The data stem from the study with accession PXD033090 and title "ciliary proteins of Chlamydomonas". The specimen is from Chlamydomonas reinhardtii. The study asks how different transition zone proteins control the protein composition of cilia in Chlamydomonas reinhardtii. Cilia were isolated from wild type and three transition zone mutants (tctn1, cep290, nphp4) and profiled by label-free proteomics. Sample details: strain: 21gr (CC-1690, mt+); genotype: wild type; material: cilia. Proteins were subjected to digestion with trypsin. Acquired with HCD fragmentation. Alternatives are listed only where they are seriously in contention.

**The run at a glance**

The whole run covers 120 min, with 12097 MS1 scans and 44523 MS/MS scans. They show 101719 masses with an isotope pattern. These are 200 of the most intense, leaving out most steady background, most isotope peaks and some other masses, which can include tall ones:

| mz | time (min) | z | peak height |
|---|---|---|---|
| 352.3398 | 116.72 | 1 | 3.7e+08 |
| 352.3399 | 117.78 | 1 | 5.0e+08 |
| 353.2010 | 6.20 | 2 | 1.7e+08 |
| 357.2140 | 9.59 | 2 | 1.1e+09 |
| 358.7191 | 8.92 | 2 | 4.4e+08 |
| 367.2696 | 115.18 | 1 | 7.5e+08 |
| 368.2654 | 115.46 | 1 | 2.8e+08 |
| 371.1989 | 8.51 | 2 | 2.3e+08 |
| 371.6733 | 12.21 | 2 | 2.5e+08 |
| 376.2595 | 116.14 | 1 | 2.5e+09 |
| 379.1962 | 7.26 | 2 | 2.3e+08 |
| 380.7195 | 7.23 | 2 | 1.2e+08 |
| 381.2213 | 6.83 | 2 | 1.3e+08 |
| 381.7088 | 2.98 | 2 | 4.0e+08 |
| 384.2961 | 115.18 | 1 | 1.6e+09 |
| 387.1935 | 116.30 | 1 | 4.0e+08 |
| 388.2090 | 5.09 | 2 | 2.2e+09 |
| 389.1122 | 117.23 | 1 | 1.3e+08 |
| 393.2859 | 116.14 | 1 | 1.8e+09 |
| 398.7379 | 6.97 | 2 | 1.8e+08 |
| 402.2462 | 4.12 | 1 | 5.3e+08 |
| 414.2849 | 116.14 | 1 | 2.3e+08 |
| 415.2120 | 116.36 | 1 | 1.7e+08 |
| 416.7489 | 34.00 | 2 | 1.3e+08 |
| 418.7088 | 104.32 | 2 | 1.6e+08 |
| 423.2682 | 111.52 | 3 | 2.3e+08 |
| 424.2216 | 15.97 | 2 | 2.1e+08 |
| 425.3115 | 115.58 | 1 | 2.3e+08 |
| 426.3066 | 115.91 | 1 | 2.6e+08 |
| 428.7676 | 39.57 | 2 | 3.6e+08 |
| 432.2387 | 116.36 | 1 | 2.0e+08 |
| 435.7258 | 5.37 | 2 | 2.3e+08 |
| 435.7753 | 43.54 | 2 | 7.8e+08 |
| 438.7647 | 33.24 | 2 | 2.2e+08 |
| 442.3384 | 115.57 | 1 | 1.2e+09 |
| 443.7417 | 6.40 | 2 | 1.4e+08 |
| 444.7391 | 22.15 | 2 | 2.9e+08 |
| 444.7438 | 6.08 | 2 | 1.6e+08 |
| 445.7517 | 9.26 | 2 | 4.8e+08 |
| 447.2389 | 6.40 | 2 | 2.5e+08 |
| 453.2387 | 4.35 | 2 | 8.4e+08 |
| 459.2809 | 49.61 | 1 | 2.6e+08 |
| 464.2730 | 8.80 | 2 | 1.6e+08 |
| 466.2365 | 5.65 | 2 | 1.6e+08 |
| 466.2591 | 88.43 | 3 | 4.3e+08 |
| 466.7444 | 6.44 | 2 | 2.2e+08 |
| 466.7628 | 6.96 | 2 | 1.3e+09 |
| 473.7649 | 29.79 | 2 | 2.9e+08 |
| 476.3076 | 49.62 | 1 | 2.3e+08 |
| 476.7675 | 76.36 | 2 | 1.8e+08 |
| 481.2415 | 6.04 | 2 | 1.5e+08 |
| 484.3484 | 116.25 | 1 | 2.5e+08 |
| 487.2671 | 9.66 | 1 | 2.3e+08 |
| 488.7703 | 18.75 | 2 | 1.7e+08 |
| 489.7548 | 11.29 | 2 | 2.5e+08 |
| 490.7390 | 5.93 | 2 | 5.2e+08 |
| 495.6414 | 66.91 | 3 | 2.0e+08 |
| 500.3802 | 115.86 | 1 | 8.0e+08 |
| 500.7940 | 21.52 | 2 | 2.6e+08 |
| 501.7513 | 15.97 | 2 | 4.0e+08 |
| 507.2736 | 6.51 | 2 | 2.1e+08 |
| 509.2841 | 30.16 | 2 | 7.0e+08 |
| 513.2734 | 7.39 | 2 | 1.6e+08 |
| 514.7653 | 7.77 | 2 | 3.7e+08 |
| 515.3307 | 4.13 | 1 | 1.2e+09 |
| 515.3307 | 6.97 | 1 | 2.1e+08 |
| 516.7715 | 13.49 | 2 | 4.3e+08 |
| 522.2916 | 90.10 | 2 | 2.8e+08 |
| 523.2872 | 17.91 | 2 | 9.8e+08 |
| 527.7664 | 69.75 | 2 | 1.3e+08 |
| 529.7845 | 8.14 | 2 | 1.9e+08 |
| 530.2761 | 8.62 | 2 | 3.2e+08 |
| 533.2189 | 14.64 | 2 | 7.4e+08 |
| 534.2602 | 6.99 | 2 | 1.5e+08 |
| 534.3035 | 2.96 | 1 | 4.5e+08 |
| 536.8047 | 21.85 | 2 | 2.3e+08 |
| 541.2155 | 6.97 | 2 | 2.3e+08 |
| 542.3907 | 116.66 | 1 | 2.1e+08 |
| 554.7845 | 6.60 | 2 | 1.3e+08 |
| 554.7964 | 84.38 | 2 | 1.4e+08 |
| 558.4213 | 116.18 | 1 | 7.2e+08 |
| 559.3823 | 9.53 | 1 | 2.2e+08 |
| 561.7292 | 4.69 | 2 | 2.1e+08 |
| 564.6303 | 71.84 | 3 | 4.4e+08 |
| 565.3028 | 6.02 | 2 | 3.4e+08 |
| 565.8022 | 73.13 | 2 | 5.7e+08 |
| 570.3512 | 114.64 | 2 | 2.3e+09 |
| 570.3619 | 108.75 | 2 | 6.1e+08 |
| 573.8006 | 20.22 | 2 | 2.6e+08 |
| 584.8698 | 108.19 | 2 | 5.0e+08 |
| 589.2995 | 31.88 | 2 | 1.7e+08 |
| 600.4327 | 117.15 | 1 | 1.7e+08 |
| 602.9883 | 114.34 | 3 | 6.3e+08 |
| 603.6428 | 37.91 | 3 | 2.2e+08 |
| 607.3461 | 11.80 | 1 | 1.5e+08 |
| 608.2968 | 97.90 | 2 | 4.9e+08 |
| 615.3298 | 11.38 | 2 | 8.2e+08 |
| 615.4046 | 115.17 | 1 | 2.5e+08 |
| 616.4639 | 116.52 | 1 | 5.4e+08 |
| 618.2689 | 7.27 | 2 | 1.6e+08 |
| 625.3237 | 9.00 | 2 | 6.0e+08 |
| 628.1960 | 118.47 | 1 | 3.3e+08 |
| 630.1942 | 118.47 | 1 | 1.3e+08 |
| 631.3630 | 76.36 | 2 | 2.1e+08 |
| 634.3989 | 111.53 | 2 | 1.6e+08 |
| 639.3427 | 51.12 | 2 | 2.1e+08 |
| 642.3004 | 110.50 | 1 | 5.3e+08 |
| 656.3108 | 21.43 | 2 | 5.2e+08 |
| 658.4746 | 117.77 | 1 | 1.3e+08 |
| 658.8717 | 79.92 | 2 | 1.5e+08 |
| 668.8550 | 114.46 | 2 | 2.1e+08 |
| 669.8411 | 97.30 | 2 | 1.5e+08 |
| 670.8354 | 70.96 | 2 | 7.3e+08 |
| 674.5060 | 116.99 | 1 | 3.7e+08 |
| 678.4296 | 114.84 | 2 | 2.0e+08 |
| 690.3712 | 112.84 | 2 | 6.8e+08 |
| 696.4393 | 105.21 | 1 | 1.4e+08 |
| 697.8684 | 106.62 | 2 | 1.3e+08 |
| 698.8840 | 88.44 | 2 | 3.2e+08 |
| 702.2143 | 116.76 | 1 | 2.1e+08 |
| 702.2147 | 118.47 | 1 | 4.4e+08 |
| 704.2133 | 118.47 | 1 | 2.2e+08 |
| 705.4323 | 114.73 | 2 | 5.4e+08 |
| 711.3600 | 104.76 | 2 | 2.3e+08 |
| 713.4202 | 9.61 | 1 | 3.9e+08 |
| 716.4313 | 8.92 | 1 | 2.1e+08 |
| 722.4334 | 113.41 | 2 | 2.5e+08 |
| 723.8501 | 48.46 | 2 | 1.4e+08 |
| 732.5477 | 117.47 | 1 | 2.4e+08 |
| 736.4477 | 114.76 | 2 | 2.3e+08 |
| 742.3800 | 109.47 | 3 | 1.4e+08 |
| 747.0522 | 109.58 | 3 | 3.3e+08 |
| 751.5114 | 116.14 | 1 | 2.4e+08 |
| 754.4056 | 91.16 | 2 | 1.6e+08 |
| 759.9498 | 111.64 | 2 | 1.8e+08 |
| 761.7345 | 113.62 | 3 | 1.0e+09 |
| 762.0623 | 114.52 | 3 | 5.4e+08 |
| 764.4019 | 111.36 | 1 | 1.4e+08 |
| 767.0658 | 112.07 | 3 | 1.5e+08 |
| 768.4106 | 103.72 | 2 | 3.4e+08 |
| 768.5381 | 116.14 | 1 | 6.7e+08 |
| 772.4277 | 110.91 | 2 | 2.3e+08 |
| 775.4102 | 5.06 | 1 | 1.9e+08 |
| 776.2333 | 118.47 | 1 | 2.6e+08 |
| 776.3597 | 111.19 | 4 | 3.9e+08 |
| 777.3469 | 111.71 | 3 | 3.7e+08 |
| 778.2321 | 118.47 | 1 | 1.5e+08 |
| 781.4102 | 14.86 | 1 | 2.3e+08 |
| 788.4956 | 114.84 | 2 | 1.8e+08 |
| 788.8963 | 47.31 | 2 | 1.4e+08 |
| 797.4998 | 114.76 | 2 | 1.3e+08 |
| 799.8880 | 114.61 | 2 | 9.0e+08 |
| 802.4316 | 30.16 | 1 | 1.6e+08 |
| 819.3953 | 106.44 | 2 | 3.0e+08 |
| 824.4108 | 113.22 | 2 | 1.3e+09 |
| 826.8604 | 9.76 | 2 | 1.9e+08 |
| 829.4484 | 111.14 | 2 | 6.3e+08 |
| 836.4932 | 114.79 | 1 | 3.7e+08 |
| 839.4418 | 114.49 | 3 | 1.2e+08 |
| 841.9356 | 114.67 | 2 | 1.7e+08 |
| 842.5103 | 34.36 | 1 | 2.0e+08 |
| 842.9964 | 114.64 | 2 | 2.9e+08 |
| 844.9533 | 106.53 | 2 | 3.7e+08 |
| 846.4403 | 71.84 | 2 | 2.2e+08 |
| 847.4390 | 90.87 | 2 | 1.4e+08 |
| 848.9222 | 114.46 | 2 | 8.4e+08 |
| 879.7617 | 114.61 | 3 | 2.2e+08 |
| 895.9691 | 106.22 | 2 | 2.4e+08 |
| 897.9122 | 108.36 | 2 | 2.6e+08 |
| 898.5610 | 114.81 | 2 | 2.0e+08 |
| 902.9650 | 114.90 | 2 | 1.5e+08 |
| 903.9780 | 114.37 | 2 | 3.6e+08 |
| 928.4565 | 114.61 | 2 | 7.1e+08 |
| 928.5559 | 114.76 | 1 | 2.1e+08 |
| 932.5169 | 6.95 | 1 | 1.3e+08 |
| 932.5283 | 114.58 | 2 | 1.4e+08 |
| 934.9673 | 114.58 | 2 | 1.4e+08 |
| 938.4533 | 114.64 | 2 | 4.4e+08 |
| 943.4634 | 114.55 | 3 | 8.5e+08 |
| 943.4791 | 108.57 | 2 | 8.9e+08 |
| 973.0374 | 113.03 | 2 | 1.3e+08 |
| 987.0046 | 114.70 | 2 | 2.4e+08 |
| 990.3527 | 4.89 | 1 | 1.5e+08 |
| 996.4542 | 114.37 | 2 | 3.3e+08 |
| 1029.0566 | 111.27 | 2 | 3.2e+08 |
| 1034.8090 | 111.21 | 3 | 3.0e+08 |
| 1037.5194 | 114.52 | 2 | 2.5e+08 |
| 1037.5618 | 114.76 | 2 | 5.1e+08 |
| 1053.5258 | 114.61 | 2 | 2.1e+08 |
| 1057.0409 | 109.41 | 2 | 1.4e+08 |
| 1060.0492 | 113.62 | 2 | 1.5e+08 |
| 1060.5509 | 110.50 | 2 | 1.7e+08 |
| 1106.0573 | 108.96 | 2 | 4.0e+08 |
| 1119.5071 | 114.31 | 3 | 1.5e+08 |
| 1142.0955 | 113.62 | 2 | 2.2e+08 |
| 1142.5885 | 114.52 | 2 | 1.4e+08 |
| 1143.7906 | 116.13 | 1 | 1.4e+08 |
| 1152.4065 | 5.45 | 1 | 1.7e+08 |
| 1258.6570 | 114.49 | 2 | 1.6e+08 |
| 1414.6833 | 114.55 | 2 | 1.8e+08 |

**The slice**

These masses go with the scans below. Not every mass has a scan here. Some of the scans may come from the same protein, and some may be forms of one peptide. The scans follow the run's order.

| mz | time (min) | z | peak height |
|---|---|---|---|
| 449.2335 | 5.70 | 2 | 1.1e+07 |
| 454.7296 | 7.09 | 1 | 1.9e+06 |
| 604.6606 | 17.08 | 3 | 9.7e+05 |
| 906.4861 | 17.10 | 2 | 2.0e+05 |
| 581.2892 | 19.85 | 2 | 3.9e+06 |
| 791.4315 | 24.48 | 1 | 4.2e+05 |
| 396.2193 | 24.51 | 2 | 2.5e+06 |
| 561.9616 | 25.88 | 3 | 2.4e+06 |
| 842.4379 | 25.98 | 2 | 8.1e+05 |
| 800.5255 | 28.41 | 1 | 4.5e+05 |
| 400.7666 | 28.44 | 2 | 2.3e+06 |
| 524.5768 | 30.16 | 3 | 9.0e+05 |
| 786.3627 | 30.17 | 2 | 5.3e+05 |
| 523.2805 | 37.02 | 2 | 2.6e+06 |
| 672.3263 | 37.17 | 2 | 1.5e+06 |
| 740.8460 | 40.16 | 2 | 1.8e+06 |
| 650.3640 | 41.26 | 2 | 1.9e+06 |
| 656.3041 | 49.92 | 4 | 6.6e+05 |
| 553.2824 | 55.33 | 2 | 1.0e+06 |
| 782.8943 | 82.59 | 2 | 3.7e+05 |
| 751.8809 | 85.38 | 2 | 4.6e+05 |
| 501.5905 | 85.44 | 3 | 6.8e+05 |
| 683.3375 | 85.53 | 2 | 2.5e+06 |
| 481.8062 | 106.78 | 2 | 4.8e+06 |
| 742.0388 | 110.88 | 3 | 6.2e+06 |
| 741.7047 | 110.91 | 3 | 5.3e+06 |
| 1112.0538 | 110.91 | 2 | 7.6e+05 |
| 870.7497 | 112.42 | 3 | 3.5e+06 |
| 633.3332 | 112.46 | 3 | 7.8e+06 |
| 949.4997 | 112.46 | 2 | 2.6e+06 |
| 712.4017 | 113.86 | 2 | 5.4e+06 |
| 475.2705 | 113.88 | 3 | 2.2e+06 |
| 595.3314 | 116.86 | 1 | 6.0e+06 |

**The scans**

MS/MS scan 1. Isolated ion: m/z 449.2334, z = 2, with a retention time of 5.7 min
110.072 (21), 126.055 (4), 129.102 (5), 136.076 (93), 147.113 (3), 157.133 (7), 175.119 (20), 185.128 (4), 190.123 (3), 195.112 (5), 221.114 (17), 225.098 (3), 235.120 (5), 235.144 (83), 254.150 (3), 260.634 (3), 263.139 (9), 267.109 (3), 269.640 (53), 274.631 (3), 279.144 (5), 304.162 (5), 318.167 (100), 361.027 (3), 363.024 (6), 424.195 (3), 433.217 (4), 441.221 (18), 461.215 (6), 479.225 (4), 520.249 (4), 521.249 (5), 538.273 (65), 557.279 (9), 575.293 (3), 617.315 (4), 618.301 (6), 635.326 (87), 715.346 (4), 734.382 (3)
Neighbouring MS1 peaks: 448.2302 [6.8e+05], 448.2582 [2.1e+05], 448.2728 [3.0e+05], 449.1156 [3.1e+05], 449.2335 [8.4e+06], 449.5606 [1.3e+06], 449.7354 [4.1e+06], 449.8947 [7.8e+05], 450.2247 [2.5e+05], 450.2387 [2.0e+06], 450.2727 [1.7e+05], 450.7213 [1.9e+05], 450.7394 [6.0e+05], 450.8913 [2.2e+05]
Peaks accounted for: immonium H at 110.072, immonium Y at 136.076, y1 at 175.119, int. PP at 195.112, int. PH at 235.120, a2 at 235.144, y4-H2O^2+ at 260.634, b2 at 263.139, int. HE at 267.109, y4^2+ at 269.640, y2 at 304.162, y5^2+ at 318.167, y3-NH3 at 424.195, y3 at 441.221, int. PPHE at 461.215, y4-NH3 at 521.249, y4 at 538.273, y5-H2O at 617.315, y5-NH3 at 618.301, y5 at 635.326
First choice: YVPPHER
Posterior probability: 99%
Source protein: Cilia- and flagella-associated protein 65 (CFAP65, A8JFU2)

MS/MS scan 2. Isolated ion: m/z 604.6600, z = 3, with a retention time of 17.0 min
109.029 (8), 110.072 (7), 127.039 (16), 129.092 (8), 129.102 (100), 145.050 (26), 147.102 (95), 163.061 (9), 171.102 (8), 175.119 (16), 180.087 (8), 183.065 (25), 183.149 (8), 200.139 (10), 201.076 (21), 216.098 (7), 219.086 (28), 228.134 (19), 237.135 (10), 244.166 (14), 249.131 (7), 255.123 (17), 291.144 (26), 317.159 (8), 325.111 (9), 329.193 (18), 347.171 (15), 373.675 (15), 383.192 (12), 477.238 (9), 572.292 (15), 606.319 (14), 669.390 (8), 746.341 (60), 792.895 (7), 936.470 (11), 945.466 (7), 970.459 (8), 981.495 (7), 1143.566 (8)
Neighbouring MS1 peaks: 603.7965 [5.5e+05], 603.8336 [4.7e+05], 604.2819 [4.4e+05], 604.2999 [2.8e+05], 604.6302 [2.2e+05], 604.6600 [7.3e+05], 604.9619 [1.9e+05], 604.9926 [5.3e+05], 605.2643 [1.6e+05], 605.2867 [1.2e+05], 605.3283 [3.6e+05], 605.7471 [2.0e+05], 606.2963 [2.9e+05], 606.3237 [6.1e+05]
Peaks accounted for: y1 at 175.119, y7^2+ at 373.675, y4 at 477.238, y11^2+ at 572.292, b6 at 669.390, y7 at 746.341, y15^2+ at 792.895, y9 at 945.466, y11 at 1143.566
First choice: KVINVDPTAKPGDNSTR
Posterior probability: 90%
Source protein: Cilia- and flagella-associated protein 299 (CHLRE_11g482200v5, A0A2K3D8T3)

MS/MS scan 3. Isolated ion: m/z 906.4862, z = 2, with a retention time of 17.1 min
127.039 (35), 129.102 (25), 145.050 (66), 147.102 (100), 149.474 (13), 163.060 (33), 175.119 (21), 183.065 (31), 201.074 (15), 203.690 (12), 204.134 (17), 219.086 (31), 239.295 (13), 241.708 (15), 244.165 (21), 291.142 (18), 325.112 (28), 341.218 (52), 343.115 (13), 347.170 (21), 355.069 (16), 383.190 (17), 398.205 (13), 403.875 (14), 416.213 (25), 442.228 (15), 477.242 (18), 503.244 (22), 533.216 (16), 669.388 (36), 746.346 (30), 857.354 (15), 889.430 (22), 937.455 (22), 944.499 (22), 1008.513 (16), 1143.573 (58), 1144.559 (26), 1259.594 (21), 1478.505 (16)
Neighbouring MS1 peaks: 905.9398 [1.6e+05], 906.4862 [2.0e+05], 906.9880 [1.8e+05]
The same neutral mass as scan 2, at another charge and at about the same time. The peaks in common include that scan's b6, y1, y4, y7 and y11.
Peaks accounted for: y1 at 175.119, y4 at 477.242, b6 at 669.388, y7 at 746.346, y11 at 1143.573
First choice: KVINVDPTAKPGDNSTR
Posterior probability: 90%
Source protein: Cilia- and flagella-associated protein 299 (CHLRE_11g482200v5, A0A2K3D8T3)

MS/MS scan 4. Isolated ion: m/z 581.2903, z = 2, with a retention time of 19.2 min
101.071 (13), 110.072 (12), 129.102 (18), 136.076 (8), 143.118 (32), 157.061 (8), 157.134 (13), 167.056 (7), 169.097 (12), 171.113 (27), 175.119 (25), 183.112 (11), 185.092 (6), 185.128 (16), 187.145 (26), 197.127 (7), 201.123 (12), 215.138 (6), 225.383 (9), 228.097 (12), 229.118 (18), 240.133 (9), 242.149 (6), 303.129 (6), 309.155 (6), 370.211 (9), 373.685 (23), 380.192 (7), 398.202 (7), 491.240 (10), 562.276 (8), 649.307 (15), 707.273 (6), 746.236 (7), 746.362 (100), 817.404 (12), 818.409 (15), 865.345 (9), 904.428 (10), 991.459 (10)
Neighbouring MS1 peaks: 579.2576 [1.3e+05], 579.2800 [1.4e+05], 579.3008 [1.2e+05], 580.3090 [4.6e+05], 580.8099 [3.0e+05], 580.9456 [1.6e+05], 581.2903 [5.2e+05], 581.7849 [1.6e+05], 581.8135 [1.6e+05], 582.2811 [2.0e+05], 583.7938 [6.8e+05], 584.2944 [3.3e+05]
Peaks accounted for: a2 at 143.118, int. AP at 169.097, b2 at 171.113, y1 at 175.119, int. LS-H2O at 183.112, int. PS at 185.092, int. LS at 201.123, b3-H2O at 240.133, y8^2+ at 373.685, b5-H2O at 398.202, y5 at 491.240, y6 at 562.276, y7 at 649.307, y8 at 746.362, y9 at 817.404, y10 at 904.428, y11 at 991.459
First choice: GLSSAPSAGMAGR
Posterior probability: 99%
Source protein: Cilia- and flagella-associated protein 65 (CFAP65, A8JFU2)

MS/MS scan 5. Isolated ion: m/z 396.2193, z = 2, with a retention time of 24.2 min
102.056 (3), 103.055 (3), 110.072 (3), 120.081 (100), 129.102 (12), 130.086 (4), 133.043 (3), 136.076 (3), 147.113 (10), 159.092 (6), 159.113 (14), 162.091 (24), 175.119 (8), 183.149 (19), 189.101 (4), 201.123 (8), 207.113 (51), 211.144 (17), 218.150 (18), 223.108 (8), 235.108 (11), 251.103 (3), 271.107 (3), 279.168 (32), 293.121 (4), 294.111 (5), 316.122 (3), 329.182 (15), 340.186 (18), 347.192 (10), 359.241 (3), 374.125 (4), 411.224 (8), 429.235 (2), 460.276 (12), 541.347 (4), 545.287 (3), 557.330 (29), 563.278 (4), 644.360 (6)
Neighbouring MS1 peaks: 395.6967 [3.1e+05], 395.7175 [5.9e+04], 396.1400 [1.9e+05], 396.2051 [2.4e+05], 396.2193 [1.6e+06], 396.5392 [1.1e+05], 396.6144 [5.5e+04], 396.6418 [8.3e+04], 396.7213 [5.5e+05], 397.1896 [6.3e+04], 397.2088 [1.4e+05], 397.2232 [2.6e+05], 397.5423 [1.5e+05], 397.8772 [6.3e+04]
Peaks accounted for: immonium E at 102.056, immonium F at 120.081, y1-H2O at 129.102, y1-NH3 at 130.086, y1 at 147.113, int. PL-CO at 183.149, y2-NH3 at 201.123, a2 at 207.113, int. PL at 211.144, y2 at 218.150, b2 at 235.108, y5^2+ at 279.168, y3-H2O at 329.182, int. PLE at 340.186, y3 at 347.192, int. PLEA at 411.224, y4 at 460.276, y5 at 557.330, y6 at 644.360
First choice: FSPLEAK
Posterior probability: 99%
Source protein: Cilia- and flagella-associated protein 65 (CFAP65, A8JFU2)

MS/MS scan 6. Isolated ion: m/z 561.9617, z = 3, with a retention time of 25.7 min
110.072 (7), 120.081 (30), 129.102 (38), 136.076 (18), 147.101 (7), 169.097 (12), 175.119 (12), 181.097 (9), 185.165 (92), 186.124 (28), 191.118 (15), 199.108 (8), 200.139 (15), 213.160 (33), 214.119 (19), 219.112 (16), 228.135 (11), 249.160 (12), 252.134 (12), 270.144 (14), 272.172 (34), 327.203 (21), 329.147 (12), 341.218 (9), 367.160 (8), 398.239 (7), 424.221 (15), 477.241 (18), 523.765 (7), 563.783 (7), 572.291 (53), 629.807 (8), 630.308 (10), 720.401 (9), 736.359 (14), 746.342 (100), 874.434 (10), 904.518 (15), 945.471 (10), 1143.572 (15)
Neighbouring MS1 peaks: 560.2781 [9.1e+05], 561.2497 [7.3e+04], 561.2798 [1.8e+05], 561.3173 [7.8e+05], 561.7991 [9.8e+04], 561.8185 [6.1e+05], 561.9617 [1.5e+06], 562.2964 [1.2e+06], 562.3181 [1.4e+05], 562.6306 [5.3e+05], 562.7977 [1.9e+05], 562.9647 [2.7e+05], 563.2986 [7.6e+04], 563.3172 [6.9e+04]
Relative to scan 3, this peptide measures about 128.09 Da lighter. Shared peaks include that scan's y1, y4, y7 and y11.
Peaks accounted for: y1 at 175.119, int. PT-H2O at 181.097, a2 at 185.165, int. NV-CO at 186.124, int. PT at 199.108, int. AK at 200.139, b2 at 213.160, int. NV at 214.119, int. IN at 228.135, int. PTA-H2O at 252.134, int. PTA at 270.144, b3 at 327.203, int. NVD at 329.147, int. PTAK at 398.239, y4 at 477.241, y10^2+ at 523.765, y11-NH3^2+ at 563.783, y11^2+ at 572.291, y12^2+ at 629.807, y12^2+ M+1 at 630.308, y14^2+ at 736.359, y7 at 746.342, y8 at 874.434, y9 at 945.471, y11 at 1143.572
First choice: VINVDPTAKPGDNSTR
Posterior probability: 99%
Source protein: Cilia- and flagella-associated protein 299 (CHLRE_11g482200v5, A0A2K3D8T3)

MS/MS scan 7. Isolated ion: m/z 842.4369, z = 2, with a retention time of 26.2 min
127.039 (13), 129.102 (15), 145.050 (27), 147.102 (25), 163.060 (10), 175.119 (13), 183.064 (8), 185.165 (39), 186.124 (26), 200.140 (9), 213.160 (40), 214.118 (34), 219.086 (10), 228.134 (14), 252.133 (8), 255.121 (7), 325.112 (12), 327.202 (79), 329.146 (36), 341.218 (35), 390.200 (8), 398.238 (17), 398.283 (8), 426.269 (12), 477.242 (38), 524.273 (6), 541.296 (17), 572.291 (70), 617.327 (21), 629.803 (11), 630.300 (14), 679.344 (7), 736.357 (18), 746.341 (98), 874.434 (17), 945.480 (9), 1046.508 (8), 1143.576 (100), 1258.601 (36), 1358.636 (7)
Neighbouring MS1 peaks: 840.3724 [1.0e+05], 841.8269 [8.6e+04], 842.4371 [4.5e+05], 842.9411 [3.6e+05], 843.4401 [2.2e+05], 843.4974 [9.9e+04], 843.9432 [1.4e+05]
The same neutral mass as scan 6, in a different charge state. Shared peaks include scan 6's y4, y7, y8, y9, y11, y11^2+, y12^2+ and y14^2+.
Peaks accounted for: y1 at 175.119, a2 at 185.165, int. NV-CO at 186.124, int. AK at 200.140, b2 at 213.160, int. NV at 214.118, int. IN at 228.134, b3 at 327.202, int. NVD at 329.146, int. PTAK at 398.238, b4 at 426.269, y4 at 477.242, b5-NH3 at 524.273, b5 at 541.296, y11^2+ at 572.291, y12^2+ at 629.803, y12^2+ M+1 at 630.300, y13^2+ at 679.344, y14^2+ at 736.357, y7 at 746.341, y8 at 874.434, y9 at 945.480, y10 at 1046.508, y11 at 1143.576, y12 at 1258.601
First choice: VINVDPTAKPGDNSTR
Posterior probability: 99%
Source protein: Cilia- and flagella-associated protein 299 (CHLRE_11g482200v5, A0A2K3D8T3)

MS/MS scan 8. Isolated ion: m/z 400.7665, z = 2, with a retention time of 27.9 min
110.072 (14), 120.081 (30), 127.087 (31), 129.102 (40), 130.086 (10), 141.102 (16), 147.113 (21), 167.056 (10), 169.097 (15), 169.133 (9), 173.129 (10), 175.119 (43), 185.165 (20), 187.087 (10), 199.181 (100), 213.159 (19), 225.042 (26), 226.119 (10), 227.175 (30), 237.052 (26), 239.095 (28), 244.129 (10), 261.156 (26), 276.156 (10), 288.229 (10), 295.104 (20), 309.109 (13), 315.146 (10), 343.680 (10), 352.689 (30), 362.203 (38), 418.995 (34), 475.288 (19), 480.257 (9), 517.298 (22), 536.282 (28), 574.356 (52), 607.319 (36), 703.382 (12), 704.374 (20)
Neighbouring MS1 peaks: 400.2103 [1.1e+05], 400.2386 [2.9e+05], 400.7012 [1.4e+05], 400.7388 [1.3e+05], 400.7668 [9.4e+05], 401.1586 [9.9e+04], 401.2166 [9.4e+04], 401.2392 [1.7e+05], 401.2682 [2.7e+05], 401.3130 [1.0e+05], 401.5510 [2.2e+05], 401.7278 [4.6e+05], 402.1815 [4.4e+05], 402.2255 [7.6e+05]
Peaks accounted for: y1-H2O at 129.102, y1-NH3 at 130.086, y1 at 147.113, a2 at 199.181, b2 at 227.175, y2-NH3 at 244.129, y2 at 261.156, y3 at 362.203, y4 at 475.288, y5 at 574.356
First choice: IIVLTNK
Posterior probability: 99%
Source protein: Cilia- and flagella-associated protein 65 (CFAP65, A8JFU2)

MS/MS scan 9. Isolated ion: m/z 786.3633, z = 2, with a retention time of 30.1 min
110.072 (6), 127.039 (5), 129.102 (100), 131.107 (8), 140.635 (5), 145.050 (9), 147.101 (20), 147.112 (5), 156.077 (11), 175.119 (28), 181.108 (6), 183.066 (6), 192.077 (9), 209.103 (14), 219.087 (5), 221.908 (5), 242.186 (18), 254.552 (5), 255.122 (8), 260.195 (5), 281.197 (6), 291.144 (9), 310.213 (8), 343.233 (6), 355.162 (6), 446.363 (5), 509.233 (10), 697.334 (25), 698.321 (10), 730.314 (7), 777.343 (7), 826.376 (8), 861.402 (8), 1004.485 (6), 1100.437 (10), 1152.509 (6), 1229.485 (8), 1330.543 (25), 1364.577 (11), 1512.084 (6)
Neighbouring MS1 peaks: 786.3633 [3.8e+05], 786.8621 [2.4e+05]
Peaks accounted for: y1 at 175.119, b2 at 242.186, b3 at 343.233, y5 at 697.334, precursor-H2O^2+ at 777.343, y6 at 826.376, y8 at 1100.437, y9 at 1229.485, y10 at 1330.543
First choice: LKTENC(+57.02)EPYFDR
Posterior probability: 99%
Source protein: Cilia- and flagella-associated protein 299 (CHLRE_11g482200v5, A0A2K3D8T3)

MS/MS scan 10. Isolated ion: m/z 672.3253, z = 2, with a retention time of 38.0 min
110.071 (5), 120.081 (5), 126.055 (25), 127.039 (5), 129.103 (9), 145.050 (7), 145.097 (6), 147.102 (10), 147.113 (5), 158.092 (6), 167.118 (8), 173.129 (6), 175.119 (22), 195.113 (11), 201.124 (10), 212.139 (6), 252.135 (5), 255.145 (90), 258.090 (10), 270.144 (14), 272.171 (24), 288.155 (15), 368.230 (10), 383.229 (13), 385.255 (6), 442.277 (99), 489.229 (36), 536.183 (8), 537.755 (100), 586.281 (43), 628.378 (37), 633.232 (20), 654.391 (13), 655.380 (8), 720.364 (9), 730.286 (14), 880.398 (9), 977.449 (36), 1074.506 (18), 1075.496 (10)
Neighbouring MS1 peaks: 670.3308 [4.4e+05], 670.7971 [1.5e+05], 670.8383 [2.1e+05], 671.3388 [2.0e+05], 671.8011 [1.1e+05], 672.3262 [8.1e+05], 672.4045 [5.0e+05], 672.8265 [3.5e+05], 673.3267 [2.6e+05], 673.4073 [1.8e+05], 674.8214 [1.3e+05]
Peaks accounted for: a2 at 145.097, y1-NH3 at 158.092, int. PP-CO at 167.118, y1 at 175.119, int. PP at 195.113, b3-H2O at 252.135, int. PC(+57.02) at 258.090, b3 at 270.144, y4 at 442.277, y8^2+ at 489.229, int. PC(+57.02)YD at 536.183, y9^2+ at 537.755, y10^2+ at 586.281, int. PPC(+57.02)YD at 633.232, y6 at 720.364, int. PPPC(+57.02)YD at 730.286, y7 at 880.398, y8 at 977.449, y9 at 1074.506
First choice: ATPPPC(+57.02)YDPAVR
Posterior probability: 99%
Source protein: Cilia- and flagella-associated protein 65 (CFAP65, A8JFU2)

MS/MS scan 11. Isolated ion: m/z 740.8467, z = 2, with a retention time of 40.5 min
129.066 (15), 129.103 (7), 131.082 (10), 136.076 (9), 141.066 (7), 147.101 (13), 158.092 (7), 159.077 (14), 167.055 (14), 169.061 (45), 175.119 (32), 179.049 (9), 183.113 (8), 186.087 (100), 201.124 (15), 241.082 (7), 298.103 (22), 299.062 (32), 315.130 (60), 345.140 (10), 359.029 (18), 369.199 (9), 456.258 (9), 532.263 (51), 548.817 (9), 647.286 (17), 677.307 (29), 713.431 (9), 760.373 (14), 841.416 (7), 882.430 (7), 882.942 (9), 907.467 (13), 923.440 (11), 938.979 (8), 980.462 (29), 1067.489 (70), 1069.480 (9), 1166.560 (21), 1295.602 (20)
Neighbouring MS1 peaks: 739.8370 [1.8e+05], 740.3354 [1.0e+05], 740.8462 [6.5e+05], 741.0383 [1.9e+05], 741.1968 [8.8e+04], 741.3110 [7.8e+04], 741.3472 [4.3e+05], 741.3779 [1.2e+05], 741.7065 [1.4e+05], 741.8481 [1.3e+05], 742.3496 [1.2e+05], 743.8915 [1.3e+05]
Peaks accounted for: immonium Y at 136.076, a2 at 158.092, b2-NH3 at 169.061, y1 at 175.119, b2 at 186.087, b3-NH3 at 298.103, b3 at 315.130, y3 at 369.199, y4 at 532.263, y5 at 647.286, y6 at 760.373, y7 at 923.440, y8 at 980.462, y9 at 1067.489, y10 at 1166.560, y11 at 1295.602
First choice: GQEVSGYIDYGHR
Posterior probability: 99%
Source protein: Cilia- and flagella-associated protein 299 (CHLRE_11g482200v5, A0A2K3D8T3)

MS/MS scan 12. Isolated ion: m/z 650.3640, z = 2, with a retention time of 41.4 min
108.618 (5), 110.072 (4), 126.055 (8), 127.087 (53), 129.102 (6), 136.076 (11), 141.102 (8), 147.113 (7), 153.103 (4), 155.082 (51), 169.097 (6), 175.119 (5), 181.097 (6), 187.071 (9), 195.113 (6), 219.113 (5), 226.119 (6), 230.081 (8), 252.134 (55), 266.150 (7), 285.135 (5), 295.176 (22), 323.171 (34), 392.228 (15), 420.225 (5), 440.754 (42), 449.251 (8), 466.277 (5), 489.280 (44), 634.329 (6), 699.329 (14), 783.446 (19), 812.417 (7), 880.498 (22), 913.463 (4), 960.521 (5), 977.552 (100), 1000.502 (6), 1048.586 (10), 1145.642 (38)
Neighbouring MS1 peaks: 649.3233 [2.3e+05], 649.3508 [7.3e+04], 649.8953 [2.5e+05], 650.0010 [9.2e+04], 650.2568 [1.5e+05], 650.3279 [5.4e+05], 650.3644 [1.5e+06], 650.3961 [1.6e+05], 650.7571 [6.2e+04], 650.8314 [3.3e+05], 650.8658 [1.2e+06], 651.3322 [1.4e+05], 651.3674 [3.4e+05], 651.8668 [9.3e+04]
Peaks accounted for: a2 at 127.087, int. PA-CO at 141.102, b2 at 155.082, int. PA at 169.097, y1 at 175.119, int. PP at 195.113, b3 at 252.134, int. PPA at 266.150, a4 at 295.176, b4 at 323.171, y8^2+ at 392.228, b5 at 420.225, y9^2+ at 440.754, y10^2+ at 489.280, y8 at 783.446, y9 at 880.498, y10-NH3 at 960.521, y10 at 977.552, y11 at 1048.586, y12 at 1145.642
First choice: GPPAPPPAVAAAQR
Posterior probability: 90%
Source protein: Cilia- and flagella-associated protein 65 (CFAP65, A8JFU2)

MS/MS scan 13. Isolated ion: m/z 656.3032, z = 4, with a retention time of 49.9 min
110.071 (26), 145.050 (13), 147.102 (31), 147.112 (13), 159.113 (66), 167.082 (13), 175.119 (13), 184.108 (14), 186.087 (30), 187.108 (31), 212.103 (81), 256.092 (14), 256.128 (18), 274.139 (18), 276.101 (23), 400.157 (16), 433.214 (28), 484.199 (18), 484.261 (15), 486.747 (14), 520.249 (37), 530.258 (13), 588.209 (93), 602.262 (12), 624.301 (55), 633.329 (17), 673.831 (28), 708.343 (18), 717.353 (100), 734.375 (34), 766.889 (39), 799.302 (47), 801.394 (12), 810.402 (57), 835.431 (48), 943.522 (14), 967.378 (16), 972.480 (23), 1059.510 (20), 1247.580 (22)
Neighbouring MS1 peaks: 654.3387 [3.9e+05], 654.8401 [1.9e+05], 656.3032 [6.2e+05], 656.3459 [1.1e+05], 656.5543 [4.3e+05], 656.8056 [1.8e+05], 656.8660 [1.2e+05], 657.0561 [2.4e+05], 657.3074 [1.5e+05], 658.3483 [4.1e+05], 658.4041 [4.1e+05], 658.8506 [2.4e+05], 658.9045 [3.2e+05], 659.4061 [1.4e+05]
Peaks accounted for: no ion series assigned
First choice: unknown

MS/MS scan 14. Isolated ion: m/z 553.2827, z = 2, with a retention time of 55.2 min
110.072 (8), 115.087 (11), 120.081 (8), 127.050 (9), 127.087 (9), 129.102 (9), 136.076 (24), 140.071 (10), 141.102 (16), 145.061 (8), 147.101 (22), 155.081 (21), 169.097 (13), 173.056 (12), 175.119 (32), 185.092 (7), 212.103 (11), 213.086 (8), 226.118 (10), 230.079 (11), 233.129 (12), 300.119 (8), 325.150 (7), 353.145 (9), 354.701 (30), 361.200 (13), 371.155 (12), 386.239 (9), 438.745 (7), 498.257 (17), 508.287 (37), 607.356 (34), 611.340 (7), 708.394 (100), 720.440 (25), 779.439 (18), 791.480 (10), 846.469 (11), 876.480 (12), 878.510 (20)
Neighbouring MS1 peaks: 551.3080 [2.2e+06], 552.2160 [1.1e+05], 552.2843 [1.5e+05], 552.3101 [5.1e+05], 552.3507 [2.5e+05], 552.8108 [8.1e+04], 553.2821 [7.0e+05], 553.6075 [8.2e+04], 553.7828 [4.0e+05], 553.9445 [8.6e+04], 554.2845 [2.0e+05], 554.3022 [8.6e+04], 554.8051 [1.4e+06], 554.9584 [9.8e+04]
Peaks accounted for: immonium H at 110.072, int. GP-CO at 127.087, int. PA-CO at 141.102, a2 at 145.061, int. GP at 155.081, int. PA at 169.097, b2 at 173.056, y1 at 175.119, int. GGP at 212.103, int. GPA at 226.118, b3 at 230.079, y5^2+ at 354.701, y2 at 361.200, y7^2+ at 438.745, y3 at 498.257, y4 at 611.340, y5 at 708.394, y6 at 779.439, y7 at 876.480
First choice: N(+0.98)GGPAPLHWR
Posterior probability: 98%
Source protein: Cilia- and flagella-associated protein 65 (CFAP65, A8JFU2)

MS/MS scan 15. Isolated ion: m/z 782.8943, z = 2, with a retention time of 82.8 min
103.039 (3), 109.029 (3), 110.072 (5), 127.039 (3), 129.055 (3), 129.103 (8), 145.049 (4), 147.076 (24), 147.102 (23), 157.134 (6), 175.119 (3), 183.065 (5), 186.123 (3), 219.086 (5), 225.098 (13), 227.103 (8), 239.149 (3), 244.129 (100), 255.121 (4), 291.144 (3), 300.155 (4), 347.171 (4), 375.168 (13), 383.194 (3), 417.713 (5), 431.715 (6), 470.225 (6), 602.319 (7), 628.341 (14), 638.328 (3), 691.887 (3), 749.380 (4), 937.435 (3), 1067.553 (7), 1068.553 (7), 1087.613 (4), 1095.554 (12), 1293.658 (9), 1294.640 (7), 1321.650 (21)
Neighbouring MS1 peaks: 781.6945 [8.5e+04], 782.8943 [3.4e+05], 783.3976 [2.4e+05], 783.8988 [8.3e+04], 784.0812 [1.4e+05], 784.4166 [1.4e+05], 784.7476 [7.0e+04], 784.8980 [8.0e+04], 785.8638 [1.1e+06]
Peaks accounted for: y1 at 147.076, a2 at 157.134, y2-NH3 at 227.103, y2 at 244.129, b3 at 300.155, y4 at 470.225, b6 at 628.341, y8 at 937.435, b10 at 1095.554, a12 at 1293.658, b12 at 1321.650
First choice: LADATRPPSWPEPQ
Posterior probability: 80%
Competing matches: another sequence or form (prob. 20%)
Source protein: Cilia- and flagella-associated protein 65 (CFAP65, A8JFU2), if the peptide is right

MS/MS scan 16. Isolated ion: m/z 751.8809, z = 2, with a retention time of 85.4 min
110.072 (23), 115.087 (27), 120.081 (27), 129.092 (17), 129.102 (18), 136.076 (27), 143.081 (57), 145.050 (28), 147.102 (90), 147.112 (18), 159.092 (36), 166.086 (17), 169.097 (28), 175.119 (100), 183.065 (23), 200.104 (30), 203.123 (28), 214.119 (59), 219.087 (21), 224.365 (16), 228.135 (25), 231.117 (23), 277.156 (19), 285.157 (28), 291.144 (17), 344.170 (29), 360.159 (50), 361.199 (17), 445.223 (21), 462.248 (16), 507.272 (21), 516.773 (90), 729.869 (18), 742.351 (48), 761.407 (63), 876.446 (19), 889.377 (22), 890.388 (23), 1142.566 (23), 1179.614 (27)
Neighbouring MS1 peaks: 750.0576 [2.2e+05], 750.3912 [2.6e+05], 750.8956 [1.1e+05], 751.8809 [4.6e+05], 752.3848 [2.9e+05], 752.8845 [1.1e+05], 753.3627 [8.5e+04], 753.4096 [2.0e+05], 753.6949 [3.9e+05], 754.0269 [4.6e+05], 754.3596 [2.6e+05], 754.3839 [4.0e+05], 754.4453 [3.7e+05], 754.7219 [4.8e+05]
Peaks accounted for: a2 at 115.087, b2 at 143.081, immonium W at 159.092, y1 at 175.119, b3 at 214.119, b4 at 285.157, y2-NH3 at 344.170, y2 at 361.199, y3-NH3 at 445.223, y3 at 462.248, y7^2+ at 516.773, b8 at 742.351, y5 at 761.407, y6 at 876.446, b11 at 1142.566
First choice: AAAAADRDWITWR
Posterior probability: 99%
Source protein: Cilia- and flagella-associated protein 65 (CFAP65, A8JFU2)

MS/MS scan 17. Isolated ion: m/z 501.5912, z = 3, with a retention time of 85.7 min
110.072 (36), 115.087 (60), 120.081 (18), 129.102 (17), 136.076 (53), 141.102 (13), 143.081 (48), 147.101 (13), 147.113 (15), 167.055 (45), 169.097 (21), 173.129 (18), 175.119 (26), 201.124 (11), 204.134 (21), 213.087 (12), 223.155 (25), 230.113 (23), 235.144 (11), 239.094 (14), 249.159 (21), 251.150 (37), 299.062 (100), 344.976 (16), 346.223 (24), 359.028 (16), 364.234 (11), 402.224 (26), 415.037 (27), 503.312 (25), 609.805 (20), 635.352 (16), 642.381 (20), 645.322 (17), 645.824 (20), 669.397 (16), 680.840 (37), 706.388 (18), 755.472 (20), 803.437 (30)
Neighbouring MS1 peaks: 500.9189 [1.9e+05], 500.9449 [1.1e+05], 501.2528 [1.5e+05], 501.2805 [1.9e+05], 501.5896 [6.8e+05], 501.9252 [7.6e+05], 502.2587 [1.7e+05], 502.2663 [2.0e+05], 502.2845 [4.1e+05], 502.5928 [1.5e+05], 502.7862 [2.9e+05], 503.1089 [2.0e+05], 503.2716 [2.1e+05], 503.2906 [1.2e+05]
Peaks accounted for: a2 at 115.087, b2 at 143.081, y1 at 175.119, y9^2+ at 609.805, y10^2+ at 645.322, y10^2+ M+1 at 645.824, y11^2+ at 680.840
First choice: AAAAADRDWITWR
Posterior probability: 90%
Source protein: Cilia- and flagella-associated protein 65 (CFAP65, A8JFU2)

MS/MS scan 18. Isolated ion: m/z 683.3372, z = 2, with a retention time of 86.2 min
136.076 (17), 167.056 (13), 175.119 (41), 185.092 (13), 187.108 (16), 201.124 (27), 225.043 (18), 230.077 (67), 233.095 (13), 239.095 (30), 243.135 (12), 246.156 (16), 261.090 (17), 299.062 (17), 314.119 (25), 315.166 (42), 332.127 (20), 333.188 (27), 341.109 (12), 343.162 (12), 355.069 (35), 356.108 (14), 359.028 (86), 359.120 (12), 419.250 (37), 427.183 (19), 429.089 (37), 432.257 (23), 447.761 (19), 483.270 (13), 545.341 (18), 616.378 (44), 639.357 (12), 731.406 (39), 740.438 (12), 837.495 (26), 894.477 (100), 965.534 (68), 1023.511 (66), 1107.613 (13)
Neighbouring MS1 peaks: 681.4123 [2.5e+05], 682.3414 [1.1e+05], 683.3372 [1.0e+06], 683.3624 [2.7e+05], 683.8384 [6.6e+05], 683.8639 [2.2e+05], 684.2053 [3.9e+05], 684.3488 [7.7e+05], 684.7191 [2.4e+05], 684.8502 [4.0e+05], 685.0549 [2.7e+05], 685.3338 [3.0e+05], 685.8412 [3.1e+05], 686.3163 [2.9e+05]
Peaks accounted for: immonium Y at 136.076, y1 at 175.119, int. VS at 187.108, b3 at 230.077, int. IE at 243.135, y2 at 246.156, a4 at 315.166, y3 at 333.188, b4 at 343.162, y4 at 432.257, y5 at 545.341, y6 at 616.378, y7 at 731.406, y8 at 894.477, y9 at 1023.511
First choice: GGDIEYDALVSAR
Posterior probability: 99%
Source protein: Cilia- and flagella-associated protein 65 (CFAP65, A8JFU2)

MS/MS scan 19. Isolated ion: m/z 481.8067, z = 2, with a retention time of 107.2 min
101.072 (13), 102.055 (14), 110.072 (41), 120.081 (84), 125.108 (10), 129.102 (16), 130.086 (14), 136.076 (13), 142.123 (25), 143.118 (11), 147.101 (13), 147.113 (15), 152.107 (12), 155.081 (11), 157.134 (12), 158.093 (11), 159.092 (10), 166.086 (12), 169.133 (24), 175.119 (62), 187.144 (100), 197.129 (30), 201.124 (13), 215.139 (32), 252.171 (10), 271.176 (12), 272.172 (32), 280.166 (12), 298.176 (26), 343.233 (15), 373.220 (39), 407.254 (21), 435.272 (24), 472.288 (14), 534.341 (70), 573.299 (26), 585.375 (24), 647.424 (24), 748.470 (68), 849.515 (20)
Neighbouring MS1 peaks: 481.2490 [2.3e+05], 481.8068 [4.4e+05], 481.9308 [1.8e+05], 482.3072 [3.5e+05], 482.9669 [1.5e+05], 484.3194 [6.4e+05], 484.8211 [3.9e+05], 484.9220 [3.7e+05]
Peaks accounted for: immonium F at 120.081, y1-NH3 at 158.093, y1 at 175.119, a2 at 187.144, b2-H2O at 197.129, b2 at 215.139, y2-NH3 at 271.176, b3-H2O at 298.176, y3 at 435.272, y4 at 534.341, y5 at 647.424, y6 at 748.470, y7 at 849.515
First choice: LTTIVFIR
Posterior probability: 99%
Source protein: Cilia- and flagella-associated protein 299 (CHLRE_11g482200v5, A0A2K3D8T3)

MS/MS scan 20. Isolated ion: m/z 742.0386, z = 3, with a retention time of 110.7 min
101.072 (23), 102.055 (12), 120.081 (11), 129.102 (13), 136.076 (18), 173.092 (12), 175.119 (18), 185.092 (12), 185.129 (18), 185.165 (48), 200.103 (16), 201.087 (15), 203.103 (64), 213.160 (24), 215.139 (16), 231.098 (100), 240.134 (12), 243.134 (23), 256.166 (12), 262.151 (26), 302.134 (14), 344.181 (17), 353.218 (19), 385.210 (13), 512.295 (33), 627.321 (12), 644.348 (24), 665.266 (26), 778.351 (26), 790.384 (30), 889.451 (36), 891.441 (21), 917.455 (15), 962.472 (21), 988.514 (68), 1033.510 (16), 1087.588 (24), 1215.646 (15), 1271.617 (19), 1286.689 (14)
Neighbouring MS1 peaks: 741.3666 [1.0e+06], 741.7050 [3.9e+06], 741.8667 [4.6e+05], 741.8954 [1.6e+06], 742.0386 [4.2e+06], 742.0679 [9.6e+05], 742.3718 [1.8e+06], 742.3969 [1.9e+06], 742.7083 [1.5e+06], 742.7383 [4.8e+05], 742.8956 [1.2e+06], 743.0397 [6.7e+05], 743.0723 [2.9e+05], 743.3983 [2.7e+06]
Peaks accounted for: immonium Q at 101.072, immonium E at 102.055, immonium Y at 136.076, int. TA at 173.092, y1 at 175.119, int. AQ at 200.103, int. AE at 201.087, a2 at 203.103, int. EL-CO at 215.139, b2 at 231.098, int. EL at 243.134, int. ETA at 302.134, b3 at 344.181, y4 at 512.295, y5 at 627.321, y6 at 790.384, y7 at 889.451, y8 at 988.514, y9 at 1087.588, y10 at 1215.646, y11 at 1286.689
First choice: TELETAEYAQVVVYDHVTR as its M+1 isotope
Posterior probability: 99%
Source protein: Cilia- and flagella-associated protein 299 (CHLRE_11g482200v5, A0A2K3D8T3)

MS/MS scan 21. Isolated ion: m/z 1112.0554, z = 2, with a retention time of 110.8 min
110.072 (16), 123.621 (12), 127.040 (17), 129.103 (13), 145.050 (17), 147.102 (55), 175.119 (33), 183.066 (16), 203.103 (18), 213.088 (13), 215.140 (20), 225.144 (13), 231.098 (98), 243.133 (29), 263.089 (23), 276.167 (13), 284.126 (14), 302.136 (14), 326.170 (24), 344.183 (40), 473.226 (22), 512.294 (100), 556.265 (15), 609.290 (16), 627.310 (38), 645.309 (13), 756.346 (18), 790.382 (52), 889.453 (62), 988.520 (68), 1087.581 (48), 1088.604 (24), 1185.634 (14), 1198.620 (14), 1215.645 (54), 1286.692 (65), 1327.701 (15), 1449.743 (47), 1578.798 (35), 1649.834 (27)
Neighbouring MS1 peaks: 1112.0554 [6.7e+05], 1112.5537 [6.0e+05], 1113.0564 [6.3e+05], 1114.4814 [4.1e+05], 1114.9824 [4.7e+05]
Peaks accounted for: immonium H at 110.072, y1 at 175.119, a2 at 203.103, b2-H2O at 213.088, int. EL-CO at 215.140, b2 at 231.098, int. EL at 243.133, y2 at 276.167, int. ETA-H2O at 284.126, int. ETA at 302.136, b3-H2O at 326.170, b3 at 344.183, b4 at 473.226, y4 at 512.294, b5-H2O at 556.265, y5 at 627.310, b6 at 645.309, b7-H2O at 756.346, y6 at 790.382, y7 at 889.453, y8 at 988.520, y9 at 1087.581, y10-NH3 at 1198.620, y10 at 1215.645, y11 at 1286.692, y12 at 1449.743, y13 at 1578.798, y14 at 1649.834
First choice: TELETAEYAQVVVYDHVTR
Posterior probability: 99%
Source protein: Cilia- and flagella-associated protein 299 (CHLRE_11g482200v5, A0A2K3D8T3)

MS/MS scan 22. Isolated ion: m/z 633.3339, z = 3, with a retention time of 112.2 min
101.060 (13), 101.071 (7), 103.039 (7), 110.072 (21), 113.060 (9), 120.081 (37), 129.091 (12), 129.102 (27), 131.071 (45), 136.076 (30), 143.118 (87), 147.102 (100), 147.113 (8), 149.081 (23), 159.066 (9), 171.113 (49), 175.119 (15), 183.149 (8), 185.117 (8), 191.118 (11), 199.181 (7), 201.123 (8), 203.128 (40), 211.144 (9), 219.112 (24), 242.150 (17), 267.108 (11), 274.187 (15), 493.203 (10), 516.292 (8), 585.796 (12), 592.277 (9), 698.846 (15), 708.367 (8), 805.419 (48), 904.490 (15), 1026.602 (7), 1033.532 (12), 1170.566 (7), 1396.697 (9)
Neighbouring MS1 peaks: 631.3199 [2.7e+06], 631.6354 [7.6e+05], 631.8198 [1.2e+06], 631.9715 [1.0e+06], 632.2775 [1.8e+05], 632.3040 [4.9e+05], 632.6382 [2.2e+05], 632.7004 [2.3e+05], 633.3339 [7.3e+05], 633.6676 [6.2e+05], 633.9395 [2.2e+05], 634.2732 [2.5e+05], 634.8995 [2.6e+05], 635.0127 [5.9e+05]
Peaks accounted for: immonium H at 110.072, immonium F at 120.081, a2 at 143.118, b2 at 171.113, y1 at 175.119, int. LP-CO at 183.149, int. AF-CO at 191.118, int. LP at 211.144, int. AF at 219.112, b3 at 242.150, int. EH at 267.108, y2 at 274.187, int. PEHE at 493.203, y10^2+ at 585.796, y12^2+ at 698.846, y6 at 708.367, y7 at 805.419, y8 at 904.490, y9 at 1033.532, y12 at 1396.697
First choice: AVAFLPEHEVPSFAEVR
Posterior probability: 99%
Source protein: Cilia- and flagella-associated protein 65 (CFAP65, A8JFU2)

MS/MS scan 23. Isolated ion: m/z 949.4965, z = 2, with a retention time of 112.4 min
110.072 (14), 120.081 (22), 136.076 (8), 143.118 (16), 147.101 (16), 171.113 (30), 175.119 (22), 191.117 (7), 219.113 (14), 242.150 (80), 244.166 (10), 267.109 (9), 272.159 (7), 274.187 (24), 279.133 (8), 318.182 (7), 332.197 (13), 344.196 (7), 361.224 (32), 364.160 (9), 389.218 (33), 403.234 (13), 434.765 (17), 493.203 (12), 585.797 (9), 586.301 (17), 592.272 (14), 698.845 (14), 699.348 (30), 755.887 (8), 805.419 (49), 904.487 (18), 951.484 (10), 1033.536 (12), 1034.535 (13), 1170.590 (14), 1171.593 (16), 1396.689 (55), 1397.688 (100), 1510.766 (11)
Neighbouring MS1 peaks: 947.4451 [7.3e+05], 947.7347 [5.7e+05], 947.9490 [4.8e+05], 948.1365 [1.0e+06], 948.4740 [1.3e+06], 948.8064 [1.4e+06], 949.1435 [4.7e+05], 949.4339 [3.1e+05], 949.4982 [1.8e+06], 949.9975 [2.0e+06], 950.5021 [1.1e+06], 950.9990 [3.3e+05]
The same neutral mass as scan 22, at another charge and at about the same time. Shared peaks include scan 22's y1, y2, y7, y8, y9, y10^2+, y12 and y12^2+.
Peaks accounted for: immonium H at 110.072, immonium F at 120.081, a2 at 143.118, b2 at 171.113, y1 at 175.119, int. AF-CO at 191.117, int. AF at 219.113, b3 at 242.150, int. EH at 267.109, y2 at 274.187, int. VAF at 318.182, int. AFL at 332.197, a4 at 361.224, int. PEH at 364.160, b4 at 389.218, y3 at 403.234, int. PEHE at 493.203, y10^2+ at 585.797, int. PEHEV at 592.272, y12^2+ at 698.845, y7 at 805.419, y8 at 904.487, y9 at 1033.536, y9 M+1 at 1034.535, y10 at 1170.590, y10 M+1 at 1171.593, y12 at 1396.689
First choice: AVAFLPEHEVPSFAEVR
Posterior probability: 99%
Source protein: Cilia- and flagella-associated protein 65 (CFAP65, A8JFU2)

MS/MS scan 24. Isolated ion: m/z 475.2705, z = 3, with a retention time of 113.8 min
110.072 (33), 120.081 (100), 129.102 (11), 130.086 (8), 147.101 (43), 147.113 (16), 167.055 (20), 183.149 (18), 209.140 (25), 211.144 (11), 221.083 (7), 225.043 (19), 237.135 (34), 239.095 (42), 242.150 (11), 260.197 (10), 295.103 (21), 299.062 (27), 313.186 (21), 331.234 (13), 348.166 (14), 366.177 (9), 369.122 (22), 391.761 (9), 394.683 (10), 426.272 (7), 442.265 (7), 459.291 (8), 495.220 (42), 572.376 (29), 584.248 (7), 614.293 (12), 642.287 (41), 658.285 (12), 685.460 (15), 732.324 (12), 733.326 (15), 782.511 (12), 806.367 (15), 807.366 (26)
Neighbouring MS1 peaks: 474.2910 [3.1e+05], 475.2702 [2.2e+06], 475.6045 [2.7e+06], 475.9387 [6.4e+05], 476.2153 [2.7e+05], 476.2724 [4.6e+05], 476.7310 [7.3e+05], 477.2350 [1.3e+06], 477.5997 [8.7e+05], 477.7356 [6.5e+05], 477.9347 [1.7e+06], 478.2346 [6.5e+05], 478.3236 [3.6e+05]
Peaks accounted for: immonium H at 110.072, immonium F at 120.081, y1-H2O at 129.102, y1-NH3 at 130.086, y1 at 147.113, int. PL-CO at 183.149, a2 at 209.140, int. PL at 211.144, b2 at 237.135, int. LQ at 242.150, y2 at 260.197, int. LQA at 313.186, y3 at 331.234, b3-H2O at 348.166, b3 at 366.177, y7^2+ at 391.761, int. LLQA at 426.272, y4-NH3 at 442.265, y4 at 459.291, b4 at 495.220, y5 at 572.376, a5 at 614.293, b5 at 642.287, y6 at 685.460, y7 at 782.511
First choice: HVEEFPLLQALK
Posterior probability: 99%
Source protein: Cilia- and flagella-associated protein 299 (CHLRE_11g482200v5, A0A2K3D8T3)

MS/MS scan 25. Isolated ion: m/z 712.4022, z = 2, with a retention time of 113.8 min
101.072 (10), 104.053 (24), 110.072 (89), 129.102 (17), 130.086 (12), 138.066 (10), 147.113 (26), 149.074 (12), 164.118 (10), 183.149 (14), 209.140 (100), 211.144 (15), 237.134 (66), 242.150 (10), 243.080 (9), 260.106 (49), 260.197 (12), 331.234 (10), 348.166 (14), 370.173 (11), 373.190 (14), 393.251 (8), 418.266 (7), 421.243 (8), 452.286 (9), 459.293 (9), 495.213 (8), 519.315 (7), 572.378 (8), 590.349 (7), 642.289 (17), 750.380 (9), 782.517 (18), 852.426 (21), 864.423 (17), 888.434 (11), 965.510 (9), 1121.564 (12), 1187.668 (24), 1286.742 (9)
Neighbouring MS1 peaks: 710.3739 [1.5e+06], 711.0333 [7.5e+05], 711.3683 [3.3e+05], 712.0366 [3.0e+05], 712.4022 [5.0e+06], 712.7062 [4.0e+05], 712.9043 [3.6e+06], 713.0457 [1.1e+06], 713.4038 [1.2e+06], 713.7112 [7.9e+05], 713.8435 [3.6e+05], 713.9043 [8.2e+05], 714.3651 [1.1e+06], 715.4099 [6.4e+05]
Same neutral mass as scan 24, at another charge and at about the same time. The peaks in common include scan 24's b2, b5, y1, y2, y3, y4, y5 and y7.
Peaks accounted for: immonium Q at 101.072, immonium H at 110.072, y1-H2O at 129.102, y1-NH3 at 130.086, y1 at 147.113, int. PL-CO at 183.149, a2 at 209.140, int. PL at 211.144, b2 at 237.134, int. LQ at 242.150, y2 at 260.197, y3 at 331.234, b3-H2O at 348.166, b6^2+ at 370.173, int. PLLQ at 452.286, y4 at 459.293, y5 at 572.378, b5 at 642.289, y7 at 782.517, b7 at 852.426, b8 at 965.510, y10 at 1187.668, y11 at 1286.742
First choice: HVEEFPLLQALK
Posterior probability: 99%
Source protein: Cilia- and flagella-associated protein 299 (CHLRE_11g482200v5, A0A2K3D8T3)

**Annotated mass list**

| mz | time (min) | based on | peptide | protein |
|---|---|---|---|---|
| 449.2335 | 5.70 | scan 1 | YVPPHER | CFAP65 |
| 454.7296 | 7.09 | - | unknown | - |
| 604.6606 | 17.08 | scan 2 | KVINVDPTAKPGDNSTR | Cilia- and flagella-associated protein 299 (A0A2K3D8T3) |
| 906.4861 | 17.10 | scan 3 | KVINVDPTAKPGDNSTR | Cilia- and flagella-associated protein 299 (A0A2K3D8T3) |
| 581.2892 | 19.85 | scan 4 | GLSSAPSAGMAGR | CFAP65 |
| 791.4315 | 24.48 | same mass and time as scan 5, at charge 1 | FSPLEAK | CFAP65 |
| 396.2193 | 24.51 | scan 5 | FSPLEAK | CFAP65 |
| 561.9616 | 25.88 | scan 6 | VINVDPTAKPGDNSTR | Cilia- and flagella-associated protein 299 (A0A2K3D8T3) |
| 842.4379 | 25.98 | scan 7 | VINVDPTAKPGDNSTR | Cilia- and flagella-associated protein 299 (A0A2K3D8T3) |
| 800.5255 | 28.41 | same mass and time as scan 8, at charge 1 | IIVLTNK | CFAP65 |
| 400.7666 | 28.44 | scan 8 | IIVLTNK | CFAP65 |
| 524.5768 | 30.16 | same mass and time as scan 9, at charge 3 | LKTENC(+57.02)EPYFDR | Cilia- and flagella-associated protein 299 (A0A2K3D8T3) |
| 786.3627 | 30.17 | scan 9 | LKTENC(+57.02)EPYFDR | Cilia- and flagella-associated protein 299 (A0A2K3D8T3) |
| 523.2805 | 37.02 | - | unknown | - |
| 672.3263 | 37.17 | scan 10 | ATPPPC(+57.02)YDPAVR | CFAP65 |
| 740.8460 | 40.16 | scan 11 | GQEVSGYIDYGHR | Cilia- and flagella-associated protein 299 (A0A2K3D8T3) |
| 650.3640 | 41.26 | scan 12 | GPPAPPPAVAAAQR | CFAP65 |
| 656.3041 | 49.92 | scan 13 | unknown | - |
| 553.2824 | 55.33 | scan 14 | N(+0.98)GGPAPLHWR | CFAP65 |
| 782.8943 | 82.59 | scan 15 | LADATRPPSWPEPQ (uncertain) | CFAP65, if the peptide is right |
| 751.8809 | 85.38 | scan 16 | AAAAADRDWITWR | CFAP65 |
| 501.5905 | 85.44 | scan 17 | AAAAADRDWITWR | CFAP65 |
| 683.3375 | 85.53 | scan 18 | GGDIEYDALVSAR | CFAP65 |
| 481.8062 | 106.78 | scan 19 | LTTIVFIR | Cilia- and flagella-associated protein 299 (A0A2K3D8T3) |
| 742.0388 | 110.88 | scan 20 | TELETAEYAQVVVYDHVTR as its M+1 isotope | Cilia- and flagella-associated protein 299 (A0A2K3D8T3) |
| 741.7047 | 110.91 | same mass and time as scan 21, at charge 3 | TELETAEYAQVVVYDHVTR | Cilia- and flagella-associated protein 299 (A0A2K3D8T3) |
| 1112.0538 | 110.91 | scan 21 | TELETAEYAQVVVYDHVTR | Cilia- and flagella-associated protein 299 (A0A2K3D8T3) |
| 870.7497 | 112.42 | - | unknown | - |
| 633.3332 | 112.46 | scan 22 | AVAFLPEHEVPSFAEVR | CFAP65 |
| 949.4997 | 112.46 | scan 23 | AVAFLPEHEVPSFAEVR | CFAP65 |
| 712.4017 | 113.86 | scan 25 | HVEEFPLLQALK | Cilia- and flagella-associated protein 299 (A0A2K3D8T3) |
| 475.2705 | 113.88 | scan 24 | HVEEFPLLQALK | Cilia- and flagella-associated protein 299 (A0A2K3D8T3) |
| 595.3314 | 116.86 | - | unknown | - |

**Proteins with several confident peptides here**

- Scans 1, 4, 5, 8, 10, 12, 14, 16, 17, 18, 22 and 23: 10 peptides of Cilia- and flagella-associated protein 65 (CFAP65, A8JFU2). These scans cover residues 1282-1291, 1332-1338, 1418-1443, 1466-1472, 1616-1629, 1703-1709, 1959-1971 and 1990-2018 of its 2118 residues. Scan 15 may belong here too.
- Scans 2, 3, 6, 7, 9, 11, 19, 20, 21, 24 and 25: 7 peptides of Cilia- and flagella-associated protein 299 (CHLRE_11g482200v5, A0A2K3D8T3). These scans cover residues 92-103, 114-121, 127-151 and 199-234 of its 237 residues.